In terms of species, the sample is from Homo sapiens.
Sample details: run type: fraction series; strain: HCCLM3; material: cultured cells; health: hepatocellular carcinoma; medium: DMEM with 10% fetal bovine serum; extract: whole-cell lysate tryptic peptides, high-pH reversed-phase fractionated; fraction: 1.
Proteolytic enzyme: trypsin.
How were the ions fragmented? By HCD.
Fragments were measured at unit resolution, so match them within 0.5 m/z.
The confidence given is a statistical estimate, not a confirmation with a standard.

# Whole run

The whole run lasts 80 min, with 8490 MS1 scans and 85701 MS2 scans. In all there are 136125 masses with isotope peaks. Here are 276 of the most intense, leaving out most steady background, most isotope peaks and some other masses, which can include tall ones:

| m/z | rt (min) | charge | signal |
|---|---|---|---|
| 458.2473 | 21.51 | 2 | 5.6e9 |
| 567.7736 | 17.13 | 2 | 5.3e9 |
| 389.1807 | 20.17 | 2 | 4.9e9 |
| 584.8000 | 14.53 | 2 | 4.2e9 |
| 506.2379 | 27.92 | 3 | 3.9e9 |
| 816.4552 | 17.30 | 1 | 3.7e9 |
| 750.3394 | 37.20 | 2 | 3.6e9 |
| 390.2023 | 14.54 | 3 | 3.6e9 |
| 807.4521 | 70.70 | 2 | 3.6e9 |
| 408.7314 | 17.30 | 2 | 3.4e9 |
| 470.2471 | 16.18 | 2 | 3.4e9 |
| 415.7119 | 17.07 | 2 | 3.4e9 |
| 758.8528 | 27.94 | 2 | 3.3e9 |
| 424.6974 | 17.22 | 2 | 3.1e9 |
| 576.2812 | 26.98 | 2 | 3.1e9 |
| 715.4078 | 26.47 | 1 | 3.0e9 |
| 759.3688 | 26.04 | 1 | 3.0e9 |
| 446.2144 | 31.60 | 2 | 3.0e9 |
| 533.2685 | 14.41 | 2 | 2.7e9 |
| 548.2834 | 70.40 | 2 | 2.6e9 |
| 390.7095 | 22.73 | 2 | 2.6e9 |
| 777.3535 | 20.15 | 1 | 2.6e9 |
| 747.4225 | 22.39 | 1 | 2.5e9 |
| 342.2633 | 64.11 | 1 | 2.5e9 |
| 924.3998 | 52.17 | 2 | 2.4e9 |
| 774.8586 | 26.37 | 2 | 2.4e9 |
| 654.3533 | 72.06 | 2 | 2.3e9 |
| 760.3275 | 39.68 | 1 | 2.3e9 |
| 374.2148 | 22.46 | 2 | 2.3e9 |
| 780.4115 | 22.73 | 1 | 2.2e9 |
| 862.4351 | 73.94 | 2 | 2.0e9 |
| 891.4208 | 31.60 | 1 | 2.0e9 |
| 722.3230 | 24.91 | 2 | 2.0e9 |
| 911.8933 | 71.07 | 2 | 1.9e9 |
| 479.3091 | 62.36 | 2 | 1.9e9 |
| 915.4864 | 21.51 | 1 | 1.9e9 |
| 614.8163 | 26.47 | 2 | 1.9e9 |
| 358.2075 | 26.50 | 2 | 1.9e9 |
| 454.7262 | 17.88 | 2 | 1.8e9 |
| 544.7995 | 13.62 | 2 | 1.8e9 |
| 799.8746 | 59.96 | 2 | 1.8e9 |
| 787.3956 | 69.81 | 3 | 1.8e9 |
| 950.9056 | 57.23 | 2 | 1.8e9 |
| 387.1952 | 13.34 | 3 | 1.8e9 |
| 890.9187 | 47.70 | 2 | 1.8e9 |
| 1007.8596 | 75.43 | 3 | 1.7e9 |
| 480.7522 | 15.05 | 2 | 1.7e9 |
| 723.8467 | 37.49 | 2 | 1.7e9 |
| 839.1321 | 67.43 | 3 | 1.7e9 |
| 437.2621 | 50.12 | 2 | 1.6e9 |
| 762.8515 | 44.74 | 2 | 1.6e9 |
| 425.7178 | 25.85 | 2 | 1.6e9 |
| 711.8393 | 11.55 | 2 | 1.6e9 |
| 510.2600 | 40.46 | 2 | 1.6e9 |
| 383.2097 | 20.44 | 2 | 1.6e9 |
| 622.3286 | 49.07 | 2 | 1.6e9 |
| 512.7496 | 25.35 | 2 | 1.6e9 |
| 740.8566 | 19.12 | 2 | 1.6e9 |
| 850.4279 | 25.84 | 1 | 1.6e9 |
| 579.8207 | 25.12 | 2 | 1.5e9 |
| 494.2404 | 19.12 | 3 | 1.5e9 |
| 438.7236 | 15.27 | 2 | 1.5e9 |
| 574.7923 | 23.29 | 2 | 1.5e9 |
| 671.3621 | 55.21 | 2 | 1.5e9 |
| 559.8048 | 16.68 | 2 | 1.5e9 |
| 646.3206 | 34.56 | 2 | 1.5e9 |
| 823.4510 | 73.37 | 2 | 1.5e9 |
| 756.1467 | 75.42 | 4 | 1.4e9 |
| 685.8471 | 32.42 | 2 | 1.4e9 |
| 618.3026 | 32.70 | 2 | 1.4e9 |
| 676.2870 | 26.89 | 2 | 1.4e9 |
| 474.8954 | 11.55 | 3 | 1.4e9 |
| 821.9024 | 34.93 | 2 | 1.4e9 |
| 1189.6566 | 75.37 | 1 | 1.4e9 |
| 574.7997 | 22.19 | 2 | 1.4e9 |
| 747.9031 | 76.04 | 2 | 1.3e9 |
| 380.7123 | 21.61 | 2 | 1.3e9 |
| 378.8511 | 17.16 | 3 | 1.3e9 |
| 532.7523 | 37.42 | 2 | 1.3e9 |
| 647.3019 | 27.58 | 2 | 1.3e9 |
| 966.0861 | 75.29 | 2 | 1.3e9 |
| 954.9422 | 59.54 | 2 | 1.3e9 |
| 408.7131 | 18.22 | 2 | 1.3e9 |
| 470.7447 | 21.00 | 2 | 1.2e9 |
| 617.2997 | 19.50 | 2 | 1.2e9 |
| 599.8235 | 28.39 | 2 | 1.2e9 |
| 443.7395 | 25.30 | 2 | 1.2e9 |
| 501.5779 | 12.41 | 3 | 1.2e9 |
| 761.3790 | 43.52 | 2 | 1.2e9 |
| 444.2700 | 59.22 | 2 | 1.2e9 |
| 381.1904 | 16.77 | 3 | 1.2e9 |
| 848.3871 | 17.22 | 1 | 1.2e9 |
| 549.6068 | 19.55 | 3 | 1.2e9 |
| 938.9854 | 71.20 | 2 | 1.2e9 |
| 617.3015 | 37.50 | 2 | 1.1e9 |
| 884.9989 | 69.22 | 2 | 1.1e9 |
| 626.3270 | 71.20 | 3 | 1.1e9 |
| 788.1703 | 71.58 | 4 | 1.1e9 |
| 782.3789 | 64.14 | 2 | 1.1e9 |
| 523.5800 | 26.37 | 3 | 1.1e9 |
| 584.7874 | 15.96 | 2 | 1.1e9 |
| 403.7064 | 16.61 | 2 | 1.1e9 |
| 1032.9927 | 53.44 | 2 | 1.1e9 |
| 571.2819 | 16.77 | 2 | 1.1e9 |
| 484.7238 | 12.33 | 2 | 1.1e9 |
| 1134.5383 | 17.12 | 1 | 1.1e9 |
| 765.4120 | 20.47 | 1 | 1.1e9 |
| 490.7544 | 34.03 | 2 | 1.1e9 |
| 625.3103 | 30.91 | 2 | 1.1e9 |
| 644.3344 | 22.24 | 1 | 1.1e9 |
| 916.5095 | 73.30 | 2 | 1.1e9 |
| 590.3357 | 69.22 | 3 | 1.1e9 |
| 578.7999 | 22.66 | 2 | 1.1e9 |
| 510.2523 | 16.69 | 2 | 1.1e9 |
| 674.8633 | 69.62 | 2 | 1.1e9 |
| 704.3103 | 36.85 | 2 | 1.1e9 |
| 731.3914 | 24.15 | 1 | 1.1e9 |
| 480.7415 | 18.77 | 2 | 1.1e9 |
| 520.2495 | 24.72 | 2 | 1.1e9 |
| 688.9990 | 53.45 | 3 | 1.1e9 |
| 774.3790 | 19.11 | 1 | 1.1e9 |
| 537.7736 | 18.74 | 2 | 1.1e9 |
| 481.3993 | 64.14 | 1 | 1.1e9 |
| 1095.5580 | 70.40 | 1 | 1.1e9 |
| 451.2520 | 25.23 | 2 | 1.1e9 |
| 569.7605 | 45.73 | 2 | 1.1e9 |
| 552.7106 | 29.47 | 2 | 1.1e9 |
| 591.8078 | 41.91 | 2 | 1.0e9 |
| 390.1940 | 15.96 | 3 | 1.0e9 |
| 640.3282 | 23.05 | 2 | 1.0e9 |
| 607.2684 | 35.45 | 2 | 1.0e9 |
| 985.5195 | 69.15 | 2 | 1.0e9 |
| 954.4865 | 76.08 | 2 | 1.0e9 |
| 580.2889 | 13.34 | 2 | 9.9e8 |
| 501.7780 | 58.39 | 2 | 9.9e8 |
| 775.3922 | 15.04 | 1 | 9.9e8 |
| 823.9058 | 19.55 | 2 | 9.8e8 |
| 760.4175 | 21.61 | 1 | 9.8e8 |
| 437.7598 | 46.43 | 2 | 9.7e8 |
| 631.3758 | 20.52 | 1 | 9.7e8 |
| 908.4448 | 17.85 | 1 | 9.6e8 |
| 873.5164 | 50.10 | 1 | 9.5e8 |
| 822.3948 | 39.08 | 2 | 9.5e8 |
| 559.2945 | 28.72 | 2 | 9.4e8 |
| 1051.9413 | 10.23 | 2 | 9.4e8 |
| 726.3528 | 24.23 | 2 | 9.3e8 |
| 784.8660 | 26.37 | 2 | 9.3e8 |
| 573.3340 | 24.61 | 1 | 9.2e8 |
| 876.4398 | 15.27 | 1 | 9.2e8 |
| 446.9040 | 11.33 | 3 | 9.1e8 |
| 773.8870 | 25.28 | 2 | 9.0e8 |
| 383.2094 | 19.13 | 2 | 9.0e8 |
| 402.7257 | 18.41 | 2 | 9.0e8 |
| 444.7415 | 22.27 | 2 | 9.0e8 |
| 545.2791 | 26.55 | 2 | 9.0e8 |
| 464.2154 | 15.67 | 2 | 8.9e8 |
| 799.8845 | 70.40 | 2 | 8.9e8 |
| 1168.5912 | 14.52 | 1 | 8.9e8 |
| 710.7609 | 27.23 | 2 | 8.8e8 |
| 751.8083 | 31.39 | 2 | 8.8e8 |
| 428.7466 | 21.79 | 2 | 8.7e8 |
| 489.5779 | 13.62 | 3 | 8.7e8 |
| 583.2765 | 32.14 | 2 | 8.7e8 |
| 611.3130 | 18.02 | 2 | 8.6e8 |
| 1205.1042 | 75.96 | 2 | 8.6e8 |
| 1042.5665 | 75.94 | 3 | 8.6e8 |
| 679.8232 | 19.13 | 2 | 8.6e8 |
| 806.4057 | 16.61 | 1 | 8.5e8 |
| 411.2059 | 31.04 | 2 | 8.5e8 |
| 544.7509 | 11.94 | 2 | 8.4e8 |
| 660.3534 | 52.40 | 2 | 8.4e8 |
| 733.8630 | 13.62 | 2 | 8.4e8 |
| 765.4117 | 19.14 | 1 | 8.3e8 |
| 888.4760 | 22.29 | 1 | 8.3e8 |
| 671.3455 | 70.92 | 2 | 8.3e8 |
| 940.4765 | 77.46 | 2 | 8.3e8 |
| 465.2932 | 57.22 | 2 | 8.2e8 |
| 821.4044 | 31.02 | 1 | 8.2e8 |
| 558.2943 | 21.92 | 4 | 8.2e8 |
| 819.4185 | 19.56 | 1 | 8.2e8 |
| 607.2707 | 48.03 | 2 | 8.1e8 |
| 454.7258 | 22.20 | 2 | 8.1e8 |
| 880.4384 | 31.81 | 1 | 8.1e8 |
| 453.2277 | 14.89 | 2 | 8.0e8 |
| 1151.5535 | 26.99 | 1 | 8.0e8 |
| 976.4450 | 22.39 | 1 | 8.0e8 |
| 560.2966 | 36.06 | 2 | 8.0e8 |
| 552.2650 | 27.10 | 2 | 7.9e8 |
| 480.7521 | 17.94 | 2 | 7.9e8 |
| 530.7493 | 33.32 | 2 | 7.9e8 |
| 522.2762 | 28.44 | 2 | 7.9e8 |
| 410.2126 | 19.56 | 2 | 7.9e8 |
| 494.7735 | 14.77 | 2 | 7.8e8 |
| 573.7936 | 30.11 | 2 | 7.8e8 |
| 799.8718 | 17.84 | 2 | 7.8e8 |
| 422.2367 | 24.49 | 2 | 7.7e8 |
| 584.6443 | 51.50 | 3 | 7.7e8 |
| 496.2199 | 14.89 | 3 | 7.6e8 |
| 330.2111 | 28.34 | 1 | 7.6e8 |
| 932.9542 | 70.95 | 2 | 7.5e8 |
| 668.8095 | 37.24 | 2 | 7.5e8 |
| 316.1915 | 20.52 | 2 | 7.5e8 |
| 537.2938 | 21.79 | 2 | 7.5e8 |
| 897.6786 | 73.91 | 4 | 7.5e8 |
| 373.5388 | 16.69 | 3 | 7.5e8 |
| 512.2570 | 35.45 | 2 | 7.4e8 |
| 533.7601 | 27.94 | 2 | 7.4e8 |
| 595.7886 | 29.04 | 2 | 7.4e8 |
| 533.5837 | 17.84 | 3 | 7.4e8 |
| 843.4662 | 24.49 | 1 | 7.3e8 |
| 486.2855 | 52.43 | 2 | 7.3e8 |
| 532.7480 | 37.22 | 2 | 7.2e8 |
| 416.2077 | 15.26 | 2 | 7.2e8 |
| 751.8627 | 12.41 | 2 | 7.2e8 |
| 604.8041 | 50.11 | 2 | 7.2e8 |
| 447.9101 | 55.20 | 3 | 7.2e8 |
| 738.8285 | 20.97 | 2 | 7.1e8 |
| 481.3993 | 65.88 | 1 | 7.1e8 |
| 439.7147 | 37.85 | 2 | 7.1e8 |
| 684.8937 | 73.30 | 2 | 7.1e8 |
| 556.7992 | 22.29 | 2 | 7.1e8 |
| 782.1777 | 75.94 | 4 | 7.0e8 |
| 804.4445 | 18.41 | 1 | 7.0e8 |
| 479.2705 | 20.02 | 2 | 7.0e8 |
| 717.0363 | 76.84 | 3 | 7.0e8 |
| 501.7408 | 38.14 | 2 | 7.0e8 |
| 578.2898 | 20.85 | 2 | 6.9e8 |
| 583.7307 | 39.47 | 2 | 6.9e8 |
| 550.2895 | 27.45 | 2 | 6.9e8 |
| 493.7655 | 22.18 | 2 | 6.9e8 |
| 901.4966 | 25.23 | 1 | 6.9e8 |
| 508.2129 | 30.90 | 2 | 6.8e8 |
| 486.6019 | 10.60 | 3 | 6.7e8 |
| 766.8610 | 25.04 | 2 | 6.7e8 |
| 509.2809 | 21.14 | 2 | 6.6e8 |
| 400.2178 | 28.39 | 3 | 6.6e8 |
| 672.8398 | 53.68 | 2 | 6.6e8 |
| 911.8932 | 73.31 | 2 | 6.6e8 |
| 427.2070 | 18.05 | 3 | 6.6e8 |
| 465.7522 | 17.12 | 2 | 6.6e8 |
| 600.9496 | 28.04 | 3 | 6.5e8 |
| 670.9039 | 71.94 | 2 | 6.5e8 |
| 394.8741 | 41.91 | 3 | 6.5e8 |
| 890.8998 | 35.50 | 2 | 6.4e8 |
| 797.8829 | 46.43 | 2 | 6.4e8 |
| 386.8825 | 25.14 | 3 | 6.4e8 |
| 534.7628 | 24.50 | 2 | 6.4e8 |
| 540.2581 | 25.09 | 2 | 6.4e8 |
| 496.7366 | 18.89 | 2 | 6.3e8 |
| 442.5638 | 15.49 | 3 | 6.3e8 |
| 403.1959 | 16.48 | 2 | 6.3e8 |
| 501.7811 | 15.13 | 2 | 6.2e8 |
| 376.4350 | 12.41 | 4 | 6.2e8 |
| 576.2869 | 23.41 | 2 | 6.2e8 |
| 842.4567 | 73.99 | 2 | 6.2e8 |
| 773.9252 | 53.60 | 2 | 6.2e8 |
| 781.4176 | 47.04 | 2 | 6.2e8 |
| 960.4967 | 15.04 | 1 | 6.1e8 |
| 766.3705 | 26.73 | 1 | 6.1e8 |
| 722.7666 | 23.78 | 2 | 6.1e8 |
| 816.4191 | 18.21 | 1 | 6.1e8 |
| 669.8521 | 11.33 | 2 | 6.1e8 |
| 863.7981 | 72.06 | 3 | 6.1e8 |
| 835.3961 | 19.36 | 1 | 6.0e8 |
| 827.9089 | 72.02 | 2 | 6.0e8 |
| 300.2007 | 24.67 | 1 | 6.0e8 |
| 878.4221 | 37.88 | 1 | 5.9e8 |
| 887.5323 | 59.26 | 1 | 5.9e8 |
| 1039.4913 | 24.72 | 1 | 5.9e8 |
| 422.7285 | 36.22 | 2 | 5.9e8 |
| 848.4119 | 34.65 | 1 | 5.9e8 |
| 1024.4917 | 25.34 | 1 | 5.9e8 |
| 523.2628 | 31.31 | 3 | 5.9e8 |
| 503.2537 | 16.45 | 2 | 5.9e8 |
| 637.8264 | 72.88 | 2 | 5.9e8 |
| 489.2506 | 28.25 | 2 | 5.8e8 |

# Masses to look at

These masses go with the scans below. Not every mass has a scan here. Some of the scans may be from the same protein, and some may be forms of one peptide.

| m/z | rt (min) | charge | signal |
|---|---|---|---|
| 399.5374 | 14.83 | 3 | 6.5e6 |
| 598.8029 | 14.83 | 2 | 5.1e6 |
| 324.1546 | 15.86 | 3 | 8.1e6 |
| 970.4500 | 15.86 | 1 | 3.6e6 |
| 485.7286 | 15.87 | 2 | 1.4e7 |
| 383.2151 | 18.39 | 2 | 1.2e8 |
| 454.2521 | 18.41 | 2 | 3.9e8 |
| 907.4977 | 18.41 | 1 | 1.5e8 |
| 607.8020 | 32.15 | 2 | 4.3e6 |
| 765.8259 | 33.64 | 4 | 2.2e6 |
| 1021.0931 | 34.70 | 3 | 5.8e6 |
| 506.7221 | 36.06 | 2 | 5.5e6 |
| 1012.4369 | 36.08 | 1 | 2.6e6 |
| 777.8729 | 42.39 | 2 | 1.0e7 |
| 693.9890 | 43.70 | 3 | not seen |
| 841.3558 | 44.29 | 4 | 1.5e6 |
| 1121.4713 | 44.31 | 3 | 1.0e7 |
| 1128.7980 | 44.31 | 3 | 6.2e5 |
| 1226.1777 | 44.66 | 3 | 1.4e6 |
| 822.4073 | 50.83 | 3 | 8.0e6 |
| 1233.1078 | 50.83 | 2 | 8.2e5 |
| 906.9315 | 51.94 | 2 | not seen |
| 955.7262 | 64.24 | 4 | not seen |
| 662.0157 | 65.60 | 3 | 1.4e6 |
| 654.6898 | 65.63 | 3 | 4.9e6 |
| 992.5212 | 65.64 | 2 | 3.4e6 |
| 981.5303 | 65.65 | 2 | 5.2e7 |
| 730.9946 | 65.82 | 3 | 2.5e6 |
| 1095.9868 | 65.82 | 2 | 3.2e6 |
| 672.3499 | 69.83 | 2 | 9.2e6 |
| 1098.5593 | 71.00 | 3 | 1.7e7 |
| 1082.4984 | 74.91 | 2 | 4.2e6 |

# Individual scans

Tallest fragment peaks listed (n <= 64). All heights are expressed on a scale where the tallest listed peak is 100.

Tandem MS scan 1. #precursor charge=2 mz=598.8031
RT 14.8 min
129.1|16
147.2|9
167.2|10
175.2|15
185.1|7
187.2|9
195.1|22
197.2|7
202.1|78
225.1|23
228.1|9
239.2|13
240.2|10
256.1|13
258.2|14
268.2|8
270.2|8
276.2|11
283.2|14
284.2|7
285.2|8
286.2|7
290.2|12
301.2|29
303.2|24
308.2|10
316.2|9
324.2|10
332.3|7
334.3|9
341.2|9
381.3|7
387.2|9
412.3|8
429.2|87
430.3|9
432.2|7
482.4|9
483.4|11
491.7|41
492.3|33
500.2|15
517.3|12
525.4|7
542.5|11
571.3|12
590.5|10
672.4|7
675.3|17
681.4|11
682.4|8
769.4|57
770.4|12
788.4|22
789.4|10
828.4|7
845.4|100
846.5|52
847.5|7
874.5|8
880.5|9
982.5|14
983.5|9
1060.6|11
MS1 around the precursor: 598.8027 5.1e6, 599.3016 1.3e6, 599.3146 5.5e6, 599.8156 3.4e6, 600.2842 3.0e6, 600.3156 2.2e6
Best candidate: LTHGLNEEQR, secure
Peak labels:
- y1, 175.2
- a2, 187.2
- b2-H2O, 197.2
- y2-H2O, 285.2
- y2, 303.2
- a3, 324.2
- b3-H2O, 334.3
- a4, 381.3
- y3, 432.2
- y8^2, 491.7
- y9^2, 542.5
- y5, 675.3
- y6, 788.4
- y6+i, 789.4
- y7-NH3, 828.4
- y7, 845.4
- y7+i, 846.5
- y8, 982.5
- y8+i, 983.5

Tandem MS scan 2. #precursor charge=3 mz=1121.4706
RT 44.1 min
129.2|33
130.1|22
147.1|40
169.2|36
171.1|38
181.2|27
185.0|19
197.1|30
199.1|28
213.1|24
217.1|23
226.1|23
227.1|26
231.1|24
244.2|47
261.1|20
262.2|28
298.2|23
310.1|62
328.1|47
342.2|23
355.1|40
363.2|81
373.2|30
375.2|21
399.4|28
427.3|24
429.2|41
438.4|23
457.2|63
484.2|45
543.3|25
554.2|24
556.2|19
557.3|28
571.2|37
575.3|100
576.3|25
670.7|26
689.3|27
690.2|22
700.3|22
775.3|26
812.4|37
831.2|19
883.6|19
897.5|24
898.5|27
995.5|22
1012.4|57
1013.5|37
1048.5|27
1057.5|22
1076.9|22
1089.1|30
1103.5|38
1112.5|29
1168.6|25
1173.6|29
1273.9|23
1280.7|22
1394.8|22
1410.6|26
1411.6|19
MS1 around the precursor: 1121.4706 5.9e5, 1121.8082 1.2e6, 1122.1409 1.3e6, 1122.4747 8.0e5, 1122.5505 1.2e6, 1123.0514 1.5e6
Best candidate: VPTEENEMSSEADMEC[Carbamidomethyl]LNQRPPENPDTDK, secure
Peak labels:
- y1, 147.1
- a2, 169.2
- b2, 197.1
- y2-H2O, 244.2
- y2, 262.2
- b3, 298.2
- y3, 363.2
- b4, 427.3
- b5 or y14-H2O^3, 556.2
- y5-H2O, 557.3
- y5, 575.3
- y5+i, 576.3
- y6, 689.3
- y8-H2O, 897.5
- y9-NH3, 995.5
- y9, 1012.4
- y9+i, 1013.5
- y10, 1168.6
- y20^2, 1173.6
- b24^2, 1394.8
- y12, 1410.6
- y12+i, 1411.6

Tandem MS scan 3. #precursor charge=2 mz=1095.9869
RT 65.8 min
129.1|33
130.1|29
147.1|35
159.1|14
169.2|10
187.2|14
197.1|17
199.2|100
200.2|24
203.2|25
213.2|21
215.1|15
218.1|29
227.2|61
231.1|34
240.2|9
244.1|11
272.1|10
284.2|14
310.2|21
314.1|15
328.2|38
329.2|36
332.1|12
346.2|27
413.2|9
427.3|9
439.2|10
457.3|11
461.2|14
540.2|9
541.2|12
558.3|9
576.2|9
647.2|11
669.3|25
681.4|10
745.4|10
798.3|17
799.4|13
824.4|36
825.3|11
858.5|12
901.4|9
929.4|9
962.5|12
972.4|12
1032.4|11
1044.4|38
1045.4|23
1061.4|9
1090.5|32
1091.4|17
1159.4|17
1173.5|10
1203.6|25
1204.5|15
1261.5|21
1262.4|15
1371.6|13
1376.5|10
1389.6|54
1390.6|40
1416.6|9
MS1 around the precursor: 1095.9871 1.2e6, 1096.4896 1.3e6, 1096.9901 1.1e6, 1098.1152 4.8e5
Best candidate: LLTETEDWLYEEGEDQAK and a sodium ion in place of a proton (+21.982 Da), position not fixed by the fragments, probable
Peak labels:
- y1-H2O, 129.1
- y1, 147.1
- imm(W), 159.1
- a2, 199.2
- y2, 218.1
- b2, 227.2
- b3-H2O, 310.2
- b3, 328.2
- y3, 346.2
- b4-H2O, 439.2
- b4, 457.3
- y4, 461.2
- b5-H2O, 540.2
- b5, 558.3
- y6, 669.3
- y7, 798.3
- y9, 1090.5
- y9+i, 1091.4
- y10, 1203.6
- y10+i, 1204.5
- y11-H2O, 1371.6
- y11, 1389.6
- y11+i, 1390.6

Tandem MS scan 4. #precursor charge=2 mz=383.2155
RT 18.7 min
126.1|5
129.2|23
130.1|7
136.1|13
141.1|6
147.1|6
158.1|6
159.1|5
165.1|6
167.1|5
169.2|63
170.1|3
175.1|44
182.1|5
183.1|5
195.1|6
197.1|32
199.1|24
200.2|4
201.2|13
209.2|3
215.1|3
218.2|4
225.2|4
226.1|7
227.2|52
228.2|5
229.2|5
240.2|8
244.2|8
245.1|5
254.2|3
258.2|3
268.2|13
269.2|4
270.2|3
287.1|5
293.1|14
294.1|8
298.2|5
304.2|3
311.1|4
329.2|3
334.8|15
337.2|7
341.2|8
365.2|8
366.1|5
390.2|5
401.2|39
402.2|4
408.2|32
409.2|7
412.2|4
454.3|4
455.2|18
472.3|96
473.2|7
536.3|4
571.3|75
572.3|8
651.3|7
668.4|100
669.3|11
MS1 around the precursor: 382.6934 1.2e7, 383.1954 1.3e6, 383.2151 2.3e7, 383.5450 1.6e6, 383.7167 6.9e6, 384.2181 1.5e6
Best candidate: PPVAPER, secure
Peak labels:
- y1-NH3, 158.1
- a2, 167.1
- y1, 175.1
- b2, 195.1
- y2-NH3, 287.1
- y2, 304.2
- y6^2, 334.8
- b4, 365.2
- y3, 401.2
- y3+i, 402.2
- y4-H2O, 454.3
- y4-NH3, 455.2
- y4, 472.3
- y4+i, 473.2
- y5, 571.3
- y5+i, 572.3
- y6-NH3, 651.3
- y6, 668.4
- y6+i, 669.3

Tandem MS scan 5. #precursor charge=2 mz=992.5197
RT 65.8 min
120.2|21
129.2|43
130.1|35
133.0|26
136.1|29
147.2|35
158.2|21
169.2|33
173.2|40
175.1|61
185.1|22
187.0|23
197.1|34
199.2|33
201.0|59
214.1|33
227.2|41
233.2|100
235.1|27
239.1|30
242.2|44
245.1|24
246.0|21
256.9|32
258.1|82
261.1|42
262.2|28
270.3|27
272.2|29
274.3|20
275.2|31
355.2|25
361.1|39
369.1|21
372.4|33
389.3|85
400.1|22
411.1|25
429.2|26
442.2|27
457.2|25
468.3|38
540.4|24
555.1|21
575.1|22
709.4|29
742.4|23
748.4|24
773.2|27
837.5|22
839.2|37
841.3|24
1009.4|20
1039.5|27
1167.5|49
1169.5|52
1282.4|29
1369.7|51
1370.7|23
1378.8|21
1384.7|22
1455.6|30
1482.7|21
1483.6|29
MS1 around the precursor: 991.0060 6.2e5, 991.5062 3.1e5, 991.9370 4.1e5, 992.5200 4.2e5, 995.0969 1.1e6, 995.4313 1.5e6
Best candidate: FIQLLSDQSDQSVLIQK with a sodium ion in place of a proton (+21.982 Da); the site is not settled, probable
Peak labels:
- y1, 147.2
- a2, 233.2
- b2, 261.1
- y2, 275.2
- a3, 361.1
- b3, 389.3
- y9, 1039.5
- y10, 1167.5
- b10, 1169.5
- y11, 1282.4
- y12, 1369.7
- y12+i, 1370.7
- b12, 1384.7
- y13, 1482.7
- b13, 1483.6

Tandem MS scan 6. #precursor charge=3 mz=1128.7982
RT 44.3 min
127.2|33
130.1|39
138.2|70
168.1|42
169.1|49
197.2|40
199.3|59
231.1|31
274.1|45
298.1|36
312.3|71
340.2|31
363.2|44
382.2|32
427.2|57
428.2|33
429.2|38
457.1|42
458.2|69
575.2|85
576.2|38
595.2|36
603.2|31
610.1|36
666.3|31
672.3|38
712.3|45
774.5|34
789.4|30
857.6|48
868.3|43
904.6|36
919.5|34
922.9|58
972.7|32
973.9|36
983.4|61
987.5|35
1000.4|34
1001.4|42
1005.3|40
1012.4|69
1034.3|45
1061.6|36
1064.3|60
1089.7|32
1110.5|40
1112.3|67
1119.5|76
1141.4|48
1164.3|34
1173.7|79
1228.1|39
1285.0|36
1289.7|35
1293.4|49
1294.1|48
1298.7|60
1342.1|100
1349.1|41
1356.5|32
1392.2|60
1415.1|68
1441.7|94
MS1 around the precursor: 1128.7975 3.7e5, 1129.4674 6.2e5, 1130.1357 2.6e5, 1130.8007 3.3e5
Best candidate: VPTEENEMSSEADMEC[Carbamidomethyl]LNQRPPENPDTDK and a sodium ion in place of a proton (+21.982 Da), position not fixed by the fragments, uncertain
Peak labels:
- a2, 169.1
- b2, 197.2
- b3, 298.1
- y3, 363.2
- b4, 427.2
- y5, 575.2
- y5+i, 576.2
- y16^2, 972.7
- y9, 1012.4
- y19^2, 1141.4
- y21^2, 1228.1
- y22^2, 1293.4
- y24^2, 1415.1

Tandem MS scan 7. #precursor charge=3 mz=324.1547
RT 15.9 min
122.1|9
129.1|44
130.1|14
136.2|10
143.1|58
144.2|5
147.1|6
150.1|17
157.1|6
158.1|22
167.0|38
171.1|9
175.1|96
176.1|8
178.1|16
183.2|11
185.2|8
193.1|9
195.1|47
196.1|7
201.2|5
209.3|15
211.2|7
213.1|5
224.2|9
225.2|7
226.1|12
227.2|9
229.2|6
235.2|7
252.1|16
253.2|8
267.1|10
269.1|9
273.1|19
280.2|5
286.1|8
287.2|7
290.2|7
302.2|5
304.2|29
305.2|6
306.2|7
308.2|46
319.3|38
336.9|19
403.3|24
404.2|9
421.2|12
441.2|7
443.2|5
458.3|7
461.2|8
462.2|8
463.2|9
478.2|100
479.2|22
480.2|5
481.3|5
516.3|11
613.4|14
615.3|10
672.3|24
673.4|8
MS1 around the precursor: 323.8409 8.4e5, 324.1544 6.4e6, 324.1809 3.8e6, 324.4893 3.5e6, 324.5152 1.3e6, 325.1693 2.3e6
Best candidate: GAGLGHGMDR, secure
Peak labels:
- b2, 129.1
- y1-H2O, 157.1
- a3 or y1-NH3, 158.1
- y1, 175.1
- y3^2, 211.2
- y2-NH3, 273.1
- y2, 290.2
- y5^2, 308.2
- y6^2, 336.9
- y3, 421.2
- y4-NH3, 461.2
- y4, 478.2
- y4+i, 479.2
- y5, 615.3
- y6, 672.3
- y6+i, 673.4

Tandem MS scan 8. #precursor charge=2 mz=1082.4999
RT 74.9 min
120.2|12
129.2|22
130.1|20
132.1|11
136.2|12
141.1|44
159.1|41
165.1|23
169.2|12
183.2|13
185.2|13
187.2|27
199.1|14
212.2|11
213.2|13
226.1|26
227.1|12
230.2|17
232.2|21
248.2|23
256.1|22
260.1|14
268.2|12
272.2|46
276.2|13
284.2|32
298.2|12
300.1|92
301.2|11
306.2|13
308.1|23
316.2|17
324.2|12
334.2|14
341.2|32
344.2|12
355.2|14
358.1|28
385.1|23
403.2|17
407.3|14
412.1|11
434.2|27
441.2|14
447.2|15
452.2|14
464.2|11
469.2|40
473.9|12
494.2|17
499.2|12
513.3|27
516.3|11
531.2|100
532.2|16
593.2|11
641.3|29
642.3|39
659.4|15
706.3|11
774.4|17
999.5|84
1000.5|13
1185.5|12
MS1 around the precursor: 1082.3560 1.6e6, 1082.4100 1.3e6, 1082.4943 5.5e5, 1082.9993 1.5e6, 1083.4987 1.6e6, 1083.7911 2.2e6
Best candidate: LWFC[Carbamidomethyl]VGESWPQDQPWTK, secure
Peak labels:
- y1-H2O, 129.2
- imm(W), 159.1
- y2-H2O, 230.2
- y2, 248.2
- a2, 272.2
- b2, 300.1
- y3, 434.2
- b3, 447.2
- y4-H2O, 513.3
- y4, 531.2
- y4+i, 532.2
- y9^2, 593.2
- y5-H2O, 641.3
- y5-NH3, 642.3
- y5, 659.4
- b5, 706.3
- y6, 774.4
- y8, 999.5
- y8+i, 1000.5
- y9, 1185.5

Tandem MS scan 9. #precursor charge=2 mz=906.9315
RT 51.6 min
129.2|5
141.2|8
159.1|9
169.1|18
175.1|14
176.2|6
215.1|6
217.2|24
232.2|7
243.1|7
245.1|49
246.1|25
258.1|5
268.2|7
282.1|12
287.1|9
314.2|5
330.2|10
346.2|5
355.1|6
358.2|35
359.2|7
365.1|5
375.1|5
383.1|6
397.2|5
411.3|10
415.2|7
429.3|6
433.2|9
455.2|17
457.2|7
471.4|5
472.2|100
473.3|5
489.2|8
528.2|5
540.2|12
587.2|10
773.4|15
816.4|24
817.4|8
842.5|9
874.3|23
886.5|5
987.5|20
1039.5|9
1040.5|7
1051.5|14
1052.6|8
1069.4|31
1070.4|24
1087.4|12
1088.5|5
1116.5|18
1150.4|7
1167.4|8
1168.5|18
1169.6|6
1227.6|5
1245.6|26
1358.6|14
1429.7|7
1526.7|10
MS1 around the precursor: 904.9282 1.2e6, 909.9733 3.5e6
Best candidate: TGQPALEELTGEDPEAR, secure
Peak labels:
- b2-H2O, 141.2
- b2, 159.1
- y1, 175.1
- y2, 246.1
- b3, 287.1
- y3-NH3, 358.2
- y3-NH3+i, 359.2
- y3, 375.1
- b5, 455.2
- y4, 472.2
- y4+i, 473.3
- a6, 540.2
- y5, 587.2
- y7, 773.4
- y8, 874.3
- y9, 987.5
- b10, 1040.5
- y10, 1116.5
- y11-H2O, 1227.6
- y11, 1245.6
- y12, 1358.6
- y13, 1429.7
- y14, 1526.7

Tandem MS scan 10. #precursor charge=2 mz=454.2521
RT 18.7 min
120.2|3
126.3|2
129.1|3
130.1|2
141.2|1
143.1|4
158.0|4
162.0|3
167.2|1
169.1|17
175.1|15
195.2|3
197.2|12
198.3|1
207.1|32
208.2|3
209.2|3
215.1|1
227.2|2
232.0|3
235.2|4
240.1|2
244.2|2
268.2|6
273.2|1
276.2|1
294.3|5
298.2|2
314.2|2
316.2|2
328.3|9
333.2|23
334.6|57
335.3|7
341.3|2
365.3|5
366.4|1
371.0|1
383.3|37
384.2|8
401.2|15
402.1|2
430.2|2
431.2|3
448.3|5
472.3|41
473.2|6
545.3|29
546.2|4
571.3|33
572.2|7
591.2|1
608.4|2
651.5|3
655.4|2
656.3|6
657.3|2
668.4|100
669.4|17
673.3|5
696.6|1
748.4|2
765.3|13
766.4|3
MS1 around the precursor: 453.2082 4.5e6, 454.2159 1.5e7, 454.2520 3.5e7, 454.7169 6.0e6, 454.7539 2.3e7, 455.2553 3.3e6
Against scan 4, the neutral mass is about 142.07 Da heavier. The two peak together, so the shorter may have broken off the longer in the ion source. Shared peaks include that scan's y1, y3, y4, y5, y6 and y6^2.
Best candidate: AAPPVAPER, secure
Peak labels:
- b2, 143.1
- y1-NH3, 158.0
- y1, 175.1
- y6^2, 334.6
- y7^2, 383.3
- y3, 401.2
- y3+i, 402.1
- y4, 472.3
- y4+i, 473.2
- y5, 571.3
- y5+i, 572.2
- y6, 668.4
- y6+i, 669.4
- y7, 765.3
- y7+i, 766.4

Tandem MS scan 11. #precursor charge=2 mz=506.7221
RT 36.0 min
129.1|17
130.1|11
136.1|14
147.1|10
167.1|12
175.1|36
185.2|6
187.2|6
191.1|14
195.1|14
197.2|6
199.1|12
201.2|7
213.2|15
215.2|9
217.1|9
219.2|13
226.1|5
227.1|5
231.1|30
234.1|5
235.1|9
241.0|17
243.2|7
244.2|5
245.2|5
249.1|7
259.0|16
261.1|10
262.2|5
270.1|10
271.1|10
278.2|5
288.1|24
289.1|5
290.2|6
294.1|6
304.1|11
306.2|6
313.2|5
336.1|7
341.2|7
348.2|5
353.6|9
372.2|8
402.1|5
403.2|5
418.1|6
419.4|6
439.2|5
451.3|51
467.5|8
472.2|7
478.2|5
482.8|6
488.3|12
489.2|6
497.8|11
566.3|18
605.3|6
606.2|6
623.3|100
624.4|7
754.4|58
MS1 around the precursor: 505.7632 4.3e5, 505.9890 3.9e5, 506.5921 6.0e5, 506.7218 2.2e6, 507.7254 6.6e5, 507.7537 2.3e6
Best candidate: EEMGDYIR, secure
Peak labels:
- imm(Y), 136.1
- y1, 175.1
- a2, 231.1
- b2-H2O, 241.0
- b2, 259.0
- y2-H2O, 270.1
- y2, 288.1
- b3-H2O, 372.2
- y3, 451.3
- precursor-H2O^2, 497.8
- y4, 566.3
- y5-H2O, 605.3
- y5-NH3, 606.2
- y5, 623.3
- y5+i, 624.4
- y6, 754.4

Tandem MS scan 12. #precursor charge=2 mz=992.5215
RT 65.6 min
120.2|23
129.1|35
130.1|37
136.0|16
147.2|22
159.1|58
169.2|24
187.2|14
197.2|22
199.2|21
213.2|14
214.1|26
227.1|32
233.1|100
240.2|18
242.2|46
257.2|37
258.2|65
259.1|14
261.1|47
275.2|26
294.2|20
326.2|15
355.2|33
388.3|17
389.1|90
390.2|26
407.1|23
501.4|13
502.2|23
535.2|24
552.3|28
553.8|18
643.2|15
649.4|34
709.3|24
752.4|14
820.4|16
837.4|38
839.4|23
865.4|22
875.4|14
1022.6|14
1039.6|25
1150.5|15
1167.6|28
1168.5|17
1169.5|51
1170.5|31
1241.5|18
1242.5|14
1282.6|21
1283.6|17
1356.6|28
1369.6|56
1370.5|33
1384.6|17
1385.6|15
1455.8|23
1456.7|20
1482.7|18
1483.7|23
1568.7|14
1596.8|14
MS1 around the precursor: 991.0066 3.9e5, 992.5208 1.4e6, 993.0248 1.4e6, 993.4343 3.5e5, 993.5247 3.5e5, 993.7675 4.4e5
Same precursor as scan 5 and at about the same time. Recurring here: that scan's b13, y1, y2, y9, y10, y11, y12 and y13.
Best candidate: FIQLLSDQSDQSVLIQK with a sodium ion in place of a proton (+21.982 Da); the site is not settled, probable
Peak labels:
- y1-H2O, 129.1
- y1-NH3, 130.1
- y1, 147.2
- a2, 233.1
- y2-H2O, 257.2
- y2-NH3, 258.2
- b2, 261.1
- y2, 275.2
- y3, 388.3
- b3, 389.1
- b3+i, 390.2
- y4, 501.4
- b4, 502.2
- y9-NH3, 1022.6
- y9, 1039.6
- y10-NH3, 1150.5
- y10, 1167.6
- y10+i, 1168.5
- b10, 1169.5
- b10+i, 1170.5
- y11, 1282.6
- y11+i, 1283.6
- a12, 1356.6
- y12, 1369.6
- y12+i, 1370.5
- b12, 1384.6
- b12+i, 1385.6
- y13, 1482.7
- b13, 1483.7
- b14, 1596.8

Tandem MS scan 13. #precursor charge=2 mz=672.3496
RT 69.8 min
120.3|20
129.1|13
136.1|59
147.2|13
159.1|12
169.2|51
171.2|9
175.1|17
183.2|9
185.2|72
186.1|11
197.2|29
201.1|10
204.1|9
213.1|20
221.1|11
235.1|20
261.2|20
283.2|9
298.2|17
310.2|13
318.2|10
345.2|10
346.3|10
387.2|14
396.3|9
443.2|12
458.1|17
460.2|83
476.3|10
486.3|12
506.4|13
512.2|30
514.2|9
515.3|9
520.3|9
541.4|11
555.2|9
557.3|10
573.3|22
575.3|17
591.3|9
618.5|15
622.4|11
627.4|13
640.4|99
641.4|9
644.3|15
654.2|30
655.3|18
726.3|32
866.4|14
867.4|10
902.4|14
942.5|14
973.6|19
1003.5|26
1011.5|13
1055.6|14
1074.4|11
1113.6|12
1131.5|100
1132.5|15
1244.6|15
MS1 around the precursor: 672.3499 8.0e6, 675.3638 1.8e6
Best candidate: VLGTAFDPFLGGK with a sodium ion in place of a proton (+21.982 Da) (unlocalised), probable
Peak labels:
- imm(F), 120.3
- y1-H2O, 129.1
- y1, 147.2
- a2, 185.2
- y2, 204.1
- b2, 213.1
- y3, 261.2
- y6, 618.5
- b7, 726.3
- y8, 902.4
- y9, 973.6
- y10, 1074.4
- y11-H2O, 1113.6
- y11, 1131.5
- y11+i, 1132.5
- y12, 1244.6

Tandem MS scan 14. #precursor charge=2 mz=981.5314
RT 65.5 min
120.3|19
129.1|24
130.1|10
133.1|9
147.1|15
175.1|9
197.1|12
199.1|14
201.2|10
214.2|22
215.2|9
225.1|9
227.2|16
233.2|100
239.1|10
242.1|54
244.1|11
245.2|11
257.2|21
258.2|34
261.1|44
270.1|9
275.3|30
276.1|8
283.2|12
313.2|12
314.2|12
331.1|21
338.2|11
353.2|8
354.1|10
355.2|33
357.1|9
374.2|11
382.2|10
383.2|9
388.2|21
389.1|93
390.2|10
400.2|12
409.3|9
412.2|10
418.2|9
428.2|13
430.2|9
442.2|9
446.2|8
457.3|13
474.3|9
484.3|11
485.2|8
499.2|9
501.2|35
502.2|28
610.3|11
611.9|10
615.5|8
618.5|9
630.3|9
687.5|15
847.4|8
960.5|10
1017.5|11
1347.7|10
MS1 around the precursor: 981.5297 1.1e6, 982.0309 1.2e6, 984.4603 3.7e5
Against scan 5, this peptide measures about 21.98 Da lighter. The peaks in common include scan 5's b2, b3, y1 and y2. Moved by the same mass: that scan's y9 to 1017.5, y12 to 1347.7.
Best candidate: FIQLLSDQSDQSVLIQK, secure
Peak labels:
- y1-H2O, 129.1
- y1, 147.1
- a2, 233.2
- y2-H2O, 257.2
- y2-NH3, 258.2
- b2, 261.1
- y2, 275.3
- y3, 388.2
- b3, 389.1
- b3+i, 390.2
- a4, 474.3
- b4-H2O or y4-NH3, 484.3
- y4, 501.2
- b4, 502.2
- b5, 615.5
- y6, 687.5
- y9, 1017.5
- y12, 1347.7

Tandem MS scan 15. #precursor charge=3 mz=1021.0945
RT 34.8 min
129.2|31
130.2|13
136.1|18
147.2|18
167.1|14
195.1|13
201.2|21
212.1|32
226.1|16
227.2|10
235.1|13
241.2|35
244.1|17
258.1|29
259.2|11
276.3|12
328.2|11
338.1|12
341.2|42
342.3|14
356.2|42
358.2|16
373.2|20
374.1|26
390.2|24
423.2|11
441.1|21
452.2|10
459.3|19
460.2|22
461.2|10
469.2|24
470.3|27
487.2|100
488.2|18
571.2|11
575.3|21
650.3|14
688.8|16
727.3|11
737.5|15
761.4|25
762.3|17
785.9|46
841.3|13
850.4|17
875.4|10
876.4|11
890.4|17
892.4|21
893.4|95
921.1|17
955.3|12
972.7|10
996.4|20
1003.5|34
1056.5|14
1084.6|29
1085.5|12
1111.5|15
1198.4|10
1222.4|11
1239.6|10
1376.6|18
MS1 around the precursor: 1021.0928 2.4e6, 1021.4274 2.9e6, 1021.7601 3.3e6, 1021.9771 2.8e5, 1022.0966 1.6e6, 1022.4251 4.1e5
Best candidate: EEDLEDKNNFGAEPPHQN[Deamidated]GEC[Carbamidomethyl]YPNEK, secure
Peak labels:
- y1-H2O, 129.2
- imm(Y), 136.1
- y1, 147.2
- b2-H2O, 241.2
- y4^2 or b4^2, 244.1
- y2, 276.3
- b3-H2O, 356.2
- y3-NH3, 373.2
- b3, 374.1
- y3, 390.2
- b4-H2O or y4-H2O, 469.2
- y7^2 or y4-NH3, 470.3
- y4 or b4, 487.2
- y5, 650.3
- y11^2, 688.8
- y12^2 or b13-H2O^2, 737.5
- y13^2, 785.9
- y14^2, 850.4
- y8, 996.4
- y9, 1111.5
- y10-NH3, 1222.4
- y10, 1239.6
- y11, 1376.6

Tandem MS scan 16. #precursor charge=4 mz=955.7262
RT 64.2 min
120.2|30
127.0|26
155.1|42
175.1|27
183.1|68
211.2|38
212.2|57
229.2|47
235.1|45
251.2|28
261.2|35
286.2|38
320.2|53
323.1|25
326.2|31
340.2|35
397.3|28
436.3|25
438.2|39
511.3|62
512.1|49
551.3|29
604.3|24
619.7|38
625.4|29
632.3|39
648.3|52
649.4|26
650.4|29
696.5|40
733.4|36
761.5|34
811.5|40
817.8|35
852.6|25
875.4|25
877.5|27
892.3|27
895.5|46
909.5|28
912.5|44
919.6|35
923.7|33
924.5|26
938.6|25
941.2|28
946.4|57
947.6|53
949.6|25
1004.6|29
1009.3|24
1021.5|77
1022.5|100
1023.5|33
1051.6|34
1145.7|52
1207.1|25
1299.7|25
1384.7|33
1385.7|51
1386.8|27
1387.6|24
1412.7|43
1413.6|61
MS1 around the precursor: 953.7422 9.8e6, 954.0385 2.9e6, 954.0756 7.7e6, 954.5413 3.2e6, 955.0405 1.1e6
Best candidate: GDFFPPERPQQ[Deamidated]LPHGLGGIGMGLGPGGQPIDANHLNK, outside chance; alternatively GDFFPPERPQ[Deamidated]QLPHGLGGIGMGLGPGGQPIDANHLNK, outside chance; alternatively GDFFPPERPQQLPHGLGGIGMGLGPGGQ[Deamidated]PIDANHLNK, outside chance
Peak labels, taking the likeliest candidate:
- imm(F), 120.2
- b2-H2O, 155.1
- y2, 261.2
- b3, 320.2
- y4, 511.3
- y5, 625.4
- y6, 696.5
- y7, 811.5
- b16^2, 909.5
- y8, 924.5
- b8, 946.4
- y9, 1021.5
- b20^2, 1051.6
- b22^2, 1145.7
- b12, 1413.6

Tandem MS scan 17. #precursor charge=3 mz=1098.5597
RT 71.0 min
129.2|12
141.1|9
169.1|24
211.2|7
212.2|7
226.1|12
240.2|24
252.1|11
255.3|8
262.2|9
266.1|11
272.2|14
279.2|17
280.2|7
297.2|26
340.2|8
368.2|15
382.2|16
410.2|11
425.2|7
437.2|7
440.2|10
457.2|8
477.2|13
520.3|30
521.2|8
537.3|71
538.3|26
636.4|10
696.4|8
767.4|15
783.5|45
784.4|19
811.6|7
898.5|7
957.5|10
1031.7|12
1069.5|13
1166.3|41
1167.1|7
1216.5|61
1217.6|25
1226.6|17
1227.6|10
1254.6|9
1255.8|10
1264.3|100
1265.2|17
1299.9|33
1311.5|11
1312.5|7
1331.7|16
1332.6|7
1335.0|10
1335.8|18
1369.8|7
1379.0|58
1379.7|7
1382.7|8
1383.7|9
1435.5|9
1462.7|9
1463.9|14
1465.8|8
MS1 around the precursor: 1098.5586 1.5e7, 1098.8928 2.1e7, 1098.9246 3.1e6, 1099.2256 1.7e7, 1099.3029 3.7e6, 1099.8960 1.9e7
Best candidate: no peptide assigned

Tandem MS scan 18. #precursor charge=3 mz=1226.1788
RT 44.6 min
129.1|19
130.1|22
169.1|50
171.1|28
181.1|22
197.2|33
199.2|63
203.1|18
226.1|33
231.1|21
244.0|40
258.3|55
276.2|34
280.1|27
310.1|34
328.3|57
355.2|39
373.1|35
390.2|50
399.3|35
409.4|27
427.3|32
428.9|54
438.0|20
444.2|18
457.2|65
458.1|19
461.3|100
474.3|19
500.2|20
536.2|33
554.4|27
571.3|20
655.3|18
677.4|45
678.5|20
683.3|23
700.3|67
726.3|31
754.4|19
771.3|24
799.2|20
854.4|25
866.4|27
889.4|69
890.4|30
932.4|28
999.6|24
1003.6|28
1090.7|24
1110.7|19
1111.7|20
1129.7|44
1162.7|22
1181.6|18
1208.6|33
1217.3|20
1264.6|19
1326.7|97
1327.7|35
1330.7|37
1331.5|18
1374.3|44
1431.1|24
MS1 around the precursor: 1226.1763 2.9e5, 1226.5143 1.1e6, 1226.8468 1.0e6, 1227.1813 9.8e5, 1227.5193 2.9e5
Best candidate: VPTEENEMSSEADMEC[Carbamidomethyl]LNQRPPENPDTDANEK, probable
Peak labels:
- y1-H2O, 129.1
- y1-NH3, 130.1
- a2, 169.1
- b2, 197.2
- y4^2, 231.1
- y2, 276.2
- b3-H2O, 280.1
- y3, 390.2
- b4, 427.3
- y4-NH3, 444.2
- y4, 461.3
- y6, 677.4
- y6+i, 678.5
- y8, 889.4
- y8+i, 890.4
- y17^2, 999.6
- y9, 1003.6
- y19^2, 1129.7
- y12, 1326.7
- y12+i, 1327.7
- y23^2, 1330.7
- y24^2, 1374.3

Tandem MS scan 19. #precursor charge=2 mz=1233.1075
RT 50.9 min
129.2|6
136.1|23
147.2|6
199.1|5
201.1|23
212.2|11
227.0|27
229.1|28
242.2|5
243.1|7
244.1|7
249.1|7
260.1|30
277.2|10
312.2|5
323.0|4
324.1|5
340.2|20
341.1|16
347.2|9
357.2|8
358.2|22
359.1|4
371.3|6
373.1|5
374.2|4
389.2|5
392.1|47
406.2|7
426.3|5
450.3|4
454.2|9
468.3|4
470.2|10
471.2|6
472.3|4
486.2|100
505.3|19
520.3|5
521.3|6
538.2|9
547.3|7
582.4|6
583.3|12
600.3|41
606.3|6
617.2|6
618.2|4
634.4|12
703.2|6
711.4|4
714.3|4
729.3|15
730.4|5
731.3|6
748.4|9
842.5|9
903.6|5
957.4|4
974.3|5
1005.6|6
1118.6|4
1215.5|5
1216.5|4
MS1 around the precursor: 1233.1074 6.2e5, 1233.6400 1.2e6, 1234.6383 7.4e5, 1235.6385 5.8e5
Best candidate: DIEISTEEEKDTGDLKDSSLLK, probable
Peak labels:
- y1-H2O, 129.2
- y1, 147.2
- a2, 201.1
- b2, 229.1
- y2-H2O, 242.2
- y2-NH3, 243.1
- y2, 260.1
- b3-H2O, 340.2
- b3, 358.2
- b3+i, 359.1
- y3, 373.1
- b4-NH3, 454.2
- y5, 547.3
- y8, 903.6

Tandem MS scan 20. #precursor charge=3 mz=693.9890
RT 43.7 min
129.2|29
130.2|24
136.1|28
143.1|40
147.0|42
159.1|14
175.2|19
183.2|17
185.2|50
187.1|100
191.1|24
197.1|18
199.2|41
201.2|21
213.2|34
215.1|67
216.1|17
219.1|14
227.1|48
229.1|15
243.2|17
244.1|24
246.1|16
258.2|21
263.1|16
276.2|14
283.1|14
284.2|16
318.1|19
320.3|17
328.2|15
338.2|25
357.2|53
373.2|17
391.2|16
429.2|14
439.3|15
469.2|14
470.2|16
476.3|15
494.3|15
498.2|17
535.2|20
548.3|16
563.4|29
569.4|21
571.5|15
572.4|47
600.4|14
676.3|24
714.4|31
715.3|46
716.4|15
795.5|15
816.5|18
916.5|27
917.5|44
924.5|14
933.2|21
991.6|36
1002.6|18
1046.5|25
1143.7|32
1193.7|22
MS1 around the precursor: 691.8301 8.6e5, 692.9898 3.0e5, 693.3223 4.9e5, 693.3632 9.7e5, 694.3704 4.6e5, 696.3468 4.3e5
Best candidate: no reliable match

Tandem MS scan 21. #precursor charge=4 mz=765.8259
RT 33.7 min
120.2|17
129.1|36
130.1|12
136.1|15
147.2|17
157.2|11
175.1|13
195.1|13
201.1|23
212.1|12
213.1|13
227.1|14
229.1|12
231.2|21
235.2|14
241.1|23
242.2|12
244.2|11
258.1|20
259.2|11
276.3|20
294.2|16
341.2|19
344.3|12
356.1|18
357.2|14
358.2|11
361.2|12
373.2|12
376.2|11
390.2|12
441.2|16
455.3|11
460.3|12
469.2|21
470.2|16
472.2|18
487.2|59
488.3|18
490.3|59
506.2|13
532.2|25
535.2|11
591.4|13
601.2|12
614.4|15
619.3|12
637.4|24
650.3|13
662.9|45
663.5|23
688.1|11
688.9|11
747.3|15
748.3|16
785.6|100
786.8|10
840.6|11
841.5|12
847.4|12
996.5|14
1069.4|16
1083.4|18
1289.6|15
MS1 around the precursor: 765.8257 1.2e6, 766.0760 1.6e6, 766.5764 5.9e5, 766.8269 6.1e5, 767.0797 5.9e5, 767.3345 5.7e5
Compared with scan 15, this peptide measures about 0.99 Da lighter. Shared peaks include scan 15's y1, y2, y3, y5, y8 and y13^2.
Best candidate: EEDLEDKNNFGAEPPHQNGEC[Carbamidomethyl]YPNEK, probable
Peak labels:
- imm(F), 120.2
- y1-H2O, 129.1
- imm(Y), 136.1
- y1, 147.2
- a2, 231.2
- b2-H2O, 241.1
- y4^2 or b4^2, 244.2
- y2-H2O, 258.1
- y2, 276.3
- b3-H2O, 356.1
- y3-NH3, 373.2
- y3, 390.2
- b4-H2O or y4-H2O, 469.2
- y4 or b4, 487.2
- y5, 650.3
- y13^2, 785.6
- y8, 996.5
- b9-H2O, 1069.4

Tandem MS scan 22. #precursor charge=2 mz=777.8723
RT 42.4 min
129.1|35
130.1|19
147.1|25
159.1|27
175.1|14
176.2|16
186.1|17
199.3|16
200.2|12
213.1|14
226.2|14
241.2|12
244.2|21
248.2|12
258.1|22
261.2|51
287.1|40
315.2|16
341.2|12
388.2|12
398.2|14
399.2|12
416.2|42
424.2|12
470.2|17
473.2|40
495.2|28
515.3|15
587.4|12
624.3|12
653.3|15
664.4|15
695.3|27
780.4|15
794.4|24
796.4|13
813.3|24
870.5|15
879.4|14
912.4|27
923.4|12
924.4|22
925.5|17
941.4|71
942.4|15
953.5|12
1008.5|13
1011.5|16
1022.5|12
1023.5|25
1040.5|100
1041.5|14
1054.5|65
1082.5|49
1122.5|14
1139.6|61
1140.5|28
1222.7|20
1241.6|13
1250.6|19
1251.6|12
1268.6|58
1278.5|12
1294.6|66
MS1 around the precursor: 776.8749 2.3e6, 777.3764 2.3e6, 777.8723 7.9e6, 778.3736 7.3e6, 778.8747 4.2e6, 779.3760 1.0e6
Best candidate: TGQEVVFVAEPDNK and a sodium ion in place of a proton (+21.982 Da), position not fixed by the fragments, probable
Peak labels:
- y1-H2O, 129.1
- y1, 147.1
- b2, 159.1
- y2, 261.2
- b3, 287.1
- a4, 388.2
- y3 or b4-H2O, 398.2
- b4, 416.2
- y4, 495.2
- b5, 515.3
- y5, 624.3
- y6, 695.3
- y7, 794.4
- y8-NH3, 924.4
- y8-NH3+i, 925.5
- y8, 941.4
- y8+i, 942.4
- y9-H2O, 1022.5
- y9-NH3, 1023.5
- y9, 1040.5
- y9+i, 1041.5
- y10-NH3, 1122.5
- y10, 1139.6
- y10+i, 1140.5
- y11-H2O, 1250.6
- y11, 1268.6
- b12, 1294.6

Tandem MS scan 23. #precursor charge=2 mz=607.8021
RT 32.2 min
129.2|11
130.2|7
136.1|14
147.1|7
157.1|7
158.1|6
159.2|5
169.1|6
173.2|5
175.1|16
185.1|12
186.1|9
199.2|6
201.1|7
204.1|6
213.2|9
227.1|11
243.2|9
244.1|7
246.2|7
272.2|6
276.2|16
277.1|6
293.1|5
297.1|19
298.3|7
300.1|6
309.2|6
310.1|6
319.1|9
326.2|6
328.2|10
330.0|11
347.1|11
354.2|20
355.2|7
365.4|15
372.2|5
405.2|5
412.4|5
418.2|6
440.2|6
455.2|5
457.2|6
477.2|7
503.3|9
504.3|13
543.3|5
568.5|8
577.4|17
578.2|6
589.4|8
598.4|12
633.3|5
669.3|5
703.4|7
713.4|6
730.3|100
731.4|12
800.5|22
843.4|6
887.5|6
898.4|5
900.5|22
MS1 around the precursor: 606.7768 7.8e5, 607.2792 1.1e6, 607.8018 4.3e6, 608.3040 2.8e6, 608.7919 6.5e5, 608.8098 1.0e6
Best candidate: EGQGLPEVETR, secure
Peak labels:
- y1-H2O, 157.1
- b2-H2O, 169.1
- y1, 175.1
- y2, 276.2
- b3-H2O, 297.1
- b4-H2O, 354.2
- b4, 372.2
- y3, 405.2
- y4, 504.3
- y10^2, 543.3
- y5, 633.3
- y6-NH3, 713.4
- y6, 730.3
- y6+i, 731.4
- y7, 843.4
- y8, 900.5

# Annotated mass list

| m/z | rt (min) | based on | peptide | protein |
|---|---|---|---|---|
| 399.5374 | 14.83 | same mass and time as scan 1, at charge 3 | LTHGLNEEQR | IPO7 |
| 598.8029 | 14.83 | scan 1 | LTHGLNEEQR | IPO7 |
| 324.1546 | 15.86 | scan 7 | GAGLGHGMDR | HNRNPM |
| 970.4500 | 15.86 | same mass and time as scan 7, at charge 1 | GAGLGHGMDR | HNRNPM |
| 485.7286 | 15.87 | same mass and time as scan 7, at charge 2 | GAGLGHGMDR | HNRNPM |
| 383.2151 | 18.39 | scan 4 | PPVAPER | RTN4 |
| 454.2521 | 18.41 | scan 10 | AAPPVAPER | RTN4 |
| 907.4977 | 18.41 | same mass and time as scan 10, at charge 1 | AAPPVAPER | RTN4 |
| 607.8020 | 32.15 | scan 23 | EGQGLPEVETR | CCDC93 |
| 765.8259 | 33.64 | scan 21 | EEDLEDKNNFGAEPPHQNGEC[Carbamidomethyl]YPNEK | HSPH1 |
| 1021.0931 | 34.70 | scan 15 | EEDLEDKNNFGAEPPHQN[Deamidated]GEC[Carbamidomethyl]YPNEK | HSPH1 |
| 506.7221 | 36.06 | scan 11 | EEMGDYIR | CCDC93 |
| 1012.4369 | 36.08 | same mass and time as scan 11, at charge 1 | EEMGDYIR | CCDC93 |
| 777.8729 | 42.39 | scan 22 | TGQEVVFVAEPDNK, carrying a sodium ion in place of a proton (+21.982 Da) at an undetermined site | RPN2 |
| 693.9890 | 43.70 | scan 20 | unlabelled | - |
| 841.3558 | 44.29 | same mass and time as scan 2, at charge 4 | VPTEENEMSSEADMEC[Carbamidomethyl]LNQRPPENPDTDK | HSPH1 |
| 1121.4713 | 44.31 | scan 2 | VPTEENEMSSEADMEC[Carbamidomethyl]LNQRPPENPDTDK | HSPH1 |
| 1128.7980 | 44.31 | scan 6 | VPTEENEMSSEADMEC[Carbamidomethyl]LNQRPPENPDTDK with a sodium ion in place of a proton (+21.982 Da); the site is not settled (only a guess) | HSPH1, if the peptide is right |
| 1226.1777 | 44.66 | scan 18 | VPTEENEMSSEADMEC[Carbamidomethyl]LNQRPPENPDTDANEK | a variant or close relative of HSPH1 |
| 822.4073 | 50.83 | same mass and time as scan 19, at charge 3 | DIEISTEEEKDTGDLKDSSLLK | LARP7 |
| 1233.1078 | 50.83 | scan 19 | DIEISTEEEKDTGDLKDSSLLK | LARP7 |
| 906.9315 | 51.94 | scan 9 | TGQPALEELTGEDPEAR | NAV2 |
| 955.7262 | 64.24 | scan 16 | GDFFPPERPQQ[Deamidated]LPHGLGGIGMGLGPGGQPIDANHLNK (only a guess) | HNRNPM, if the peptide is right |
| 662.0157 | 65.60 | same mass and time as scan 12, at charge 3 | FIQLLSDQSDQSVLIQK plus a sodium ion in place of a proton (+21.982 Da), site not determined | IPO7 |
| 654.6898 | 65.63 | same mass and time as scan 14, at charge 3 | FIQLLSDQSDQSVLIQK | IPO7 |
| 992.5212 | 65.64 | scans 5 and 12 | FIQLLSDQSDQSVLIQK with a sodium ion in place of a proton (+21.982 Da) (unlocalised) | IPO7 |
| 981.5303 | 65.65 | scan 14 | FIQLLSDQSDQSVLIQK | IPO7 |
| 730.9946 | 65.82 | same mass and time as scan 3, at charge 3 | LLTETEDWLYEEGEDQAK plus a sodium ion in place of a proton (+21.982 Da), site not determined | HSPH1 |
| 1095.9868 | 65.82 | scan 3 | LLTETEDWLYEEGEDQAK with a sodium ion in place of a proton (+21.982 Da); the site is not settled | HSPH1 |
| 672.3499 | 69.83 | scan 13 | VLGTAFDPFLGGK, carrying a sodium ion in place of a proton (+21.982 Da) at an undetermined site | HSPH1 |
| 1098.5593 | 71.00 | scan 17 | unlabelled | - |
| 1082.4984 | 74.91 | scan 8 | LWFC[Carbamidomethyl]VGESWPQDQPWTK | IRF3 |

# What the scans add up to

- Scans 1, 5, 12 and 14: 2 peptides of Importin-7 (IPO7, O95373). These scans cover residues 185-201 and 980-989 of its 1038 residues.
- Scans 2, 3, 13, 15, 18 and 21: 5 peptides of Heat shock protein 105 kDa (HSPH1, Q92598) or of its close relatives. Scan 6 may belong here too.
- Scans 4 and 10: 2 peptides of Reticulon-4 (RTN4, Q9NQC3). These scans cover residues 96-104 of its 1192 residues.
- Scans 11 and 23: 2 peptides of Coiled-coil domain-containing protein 93 (CCDC93, Q567U6). These scans cover residues 8-18 and 132-139 of its 631 residues.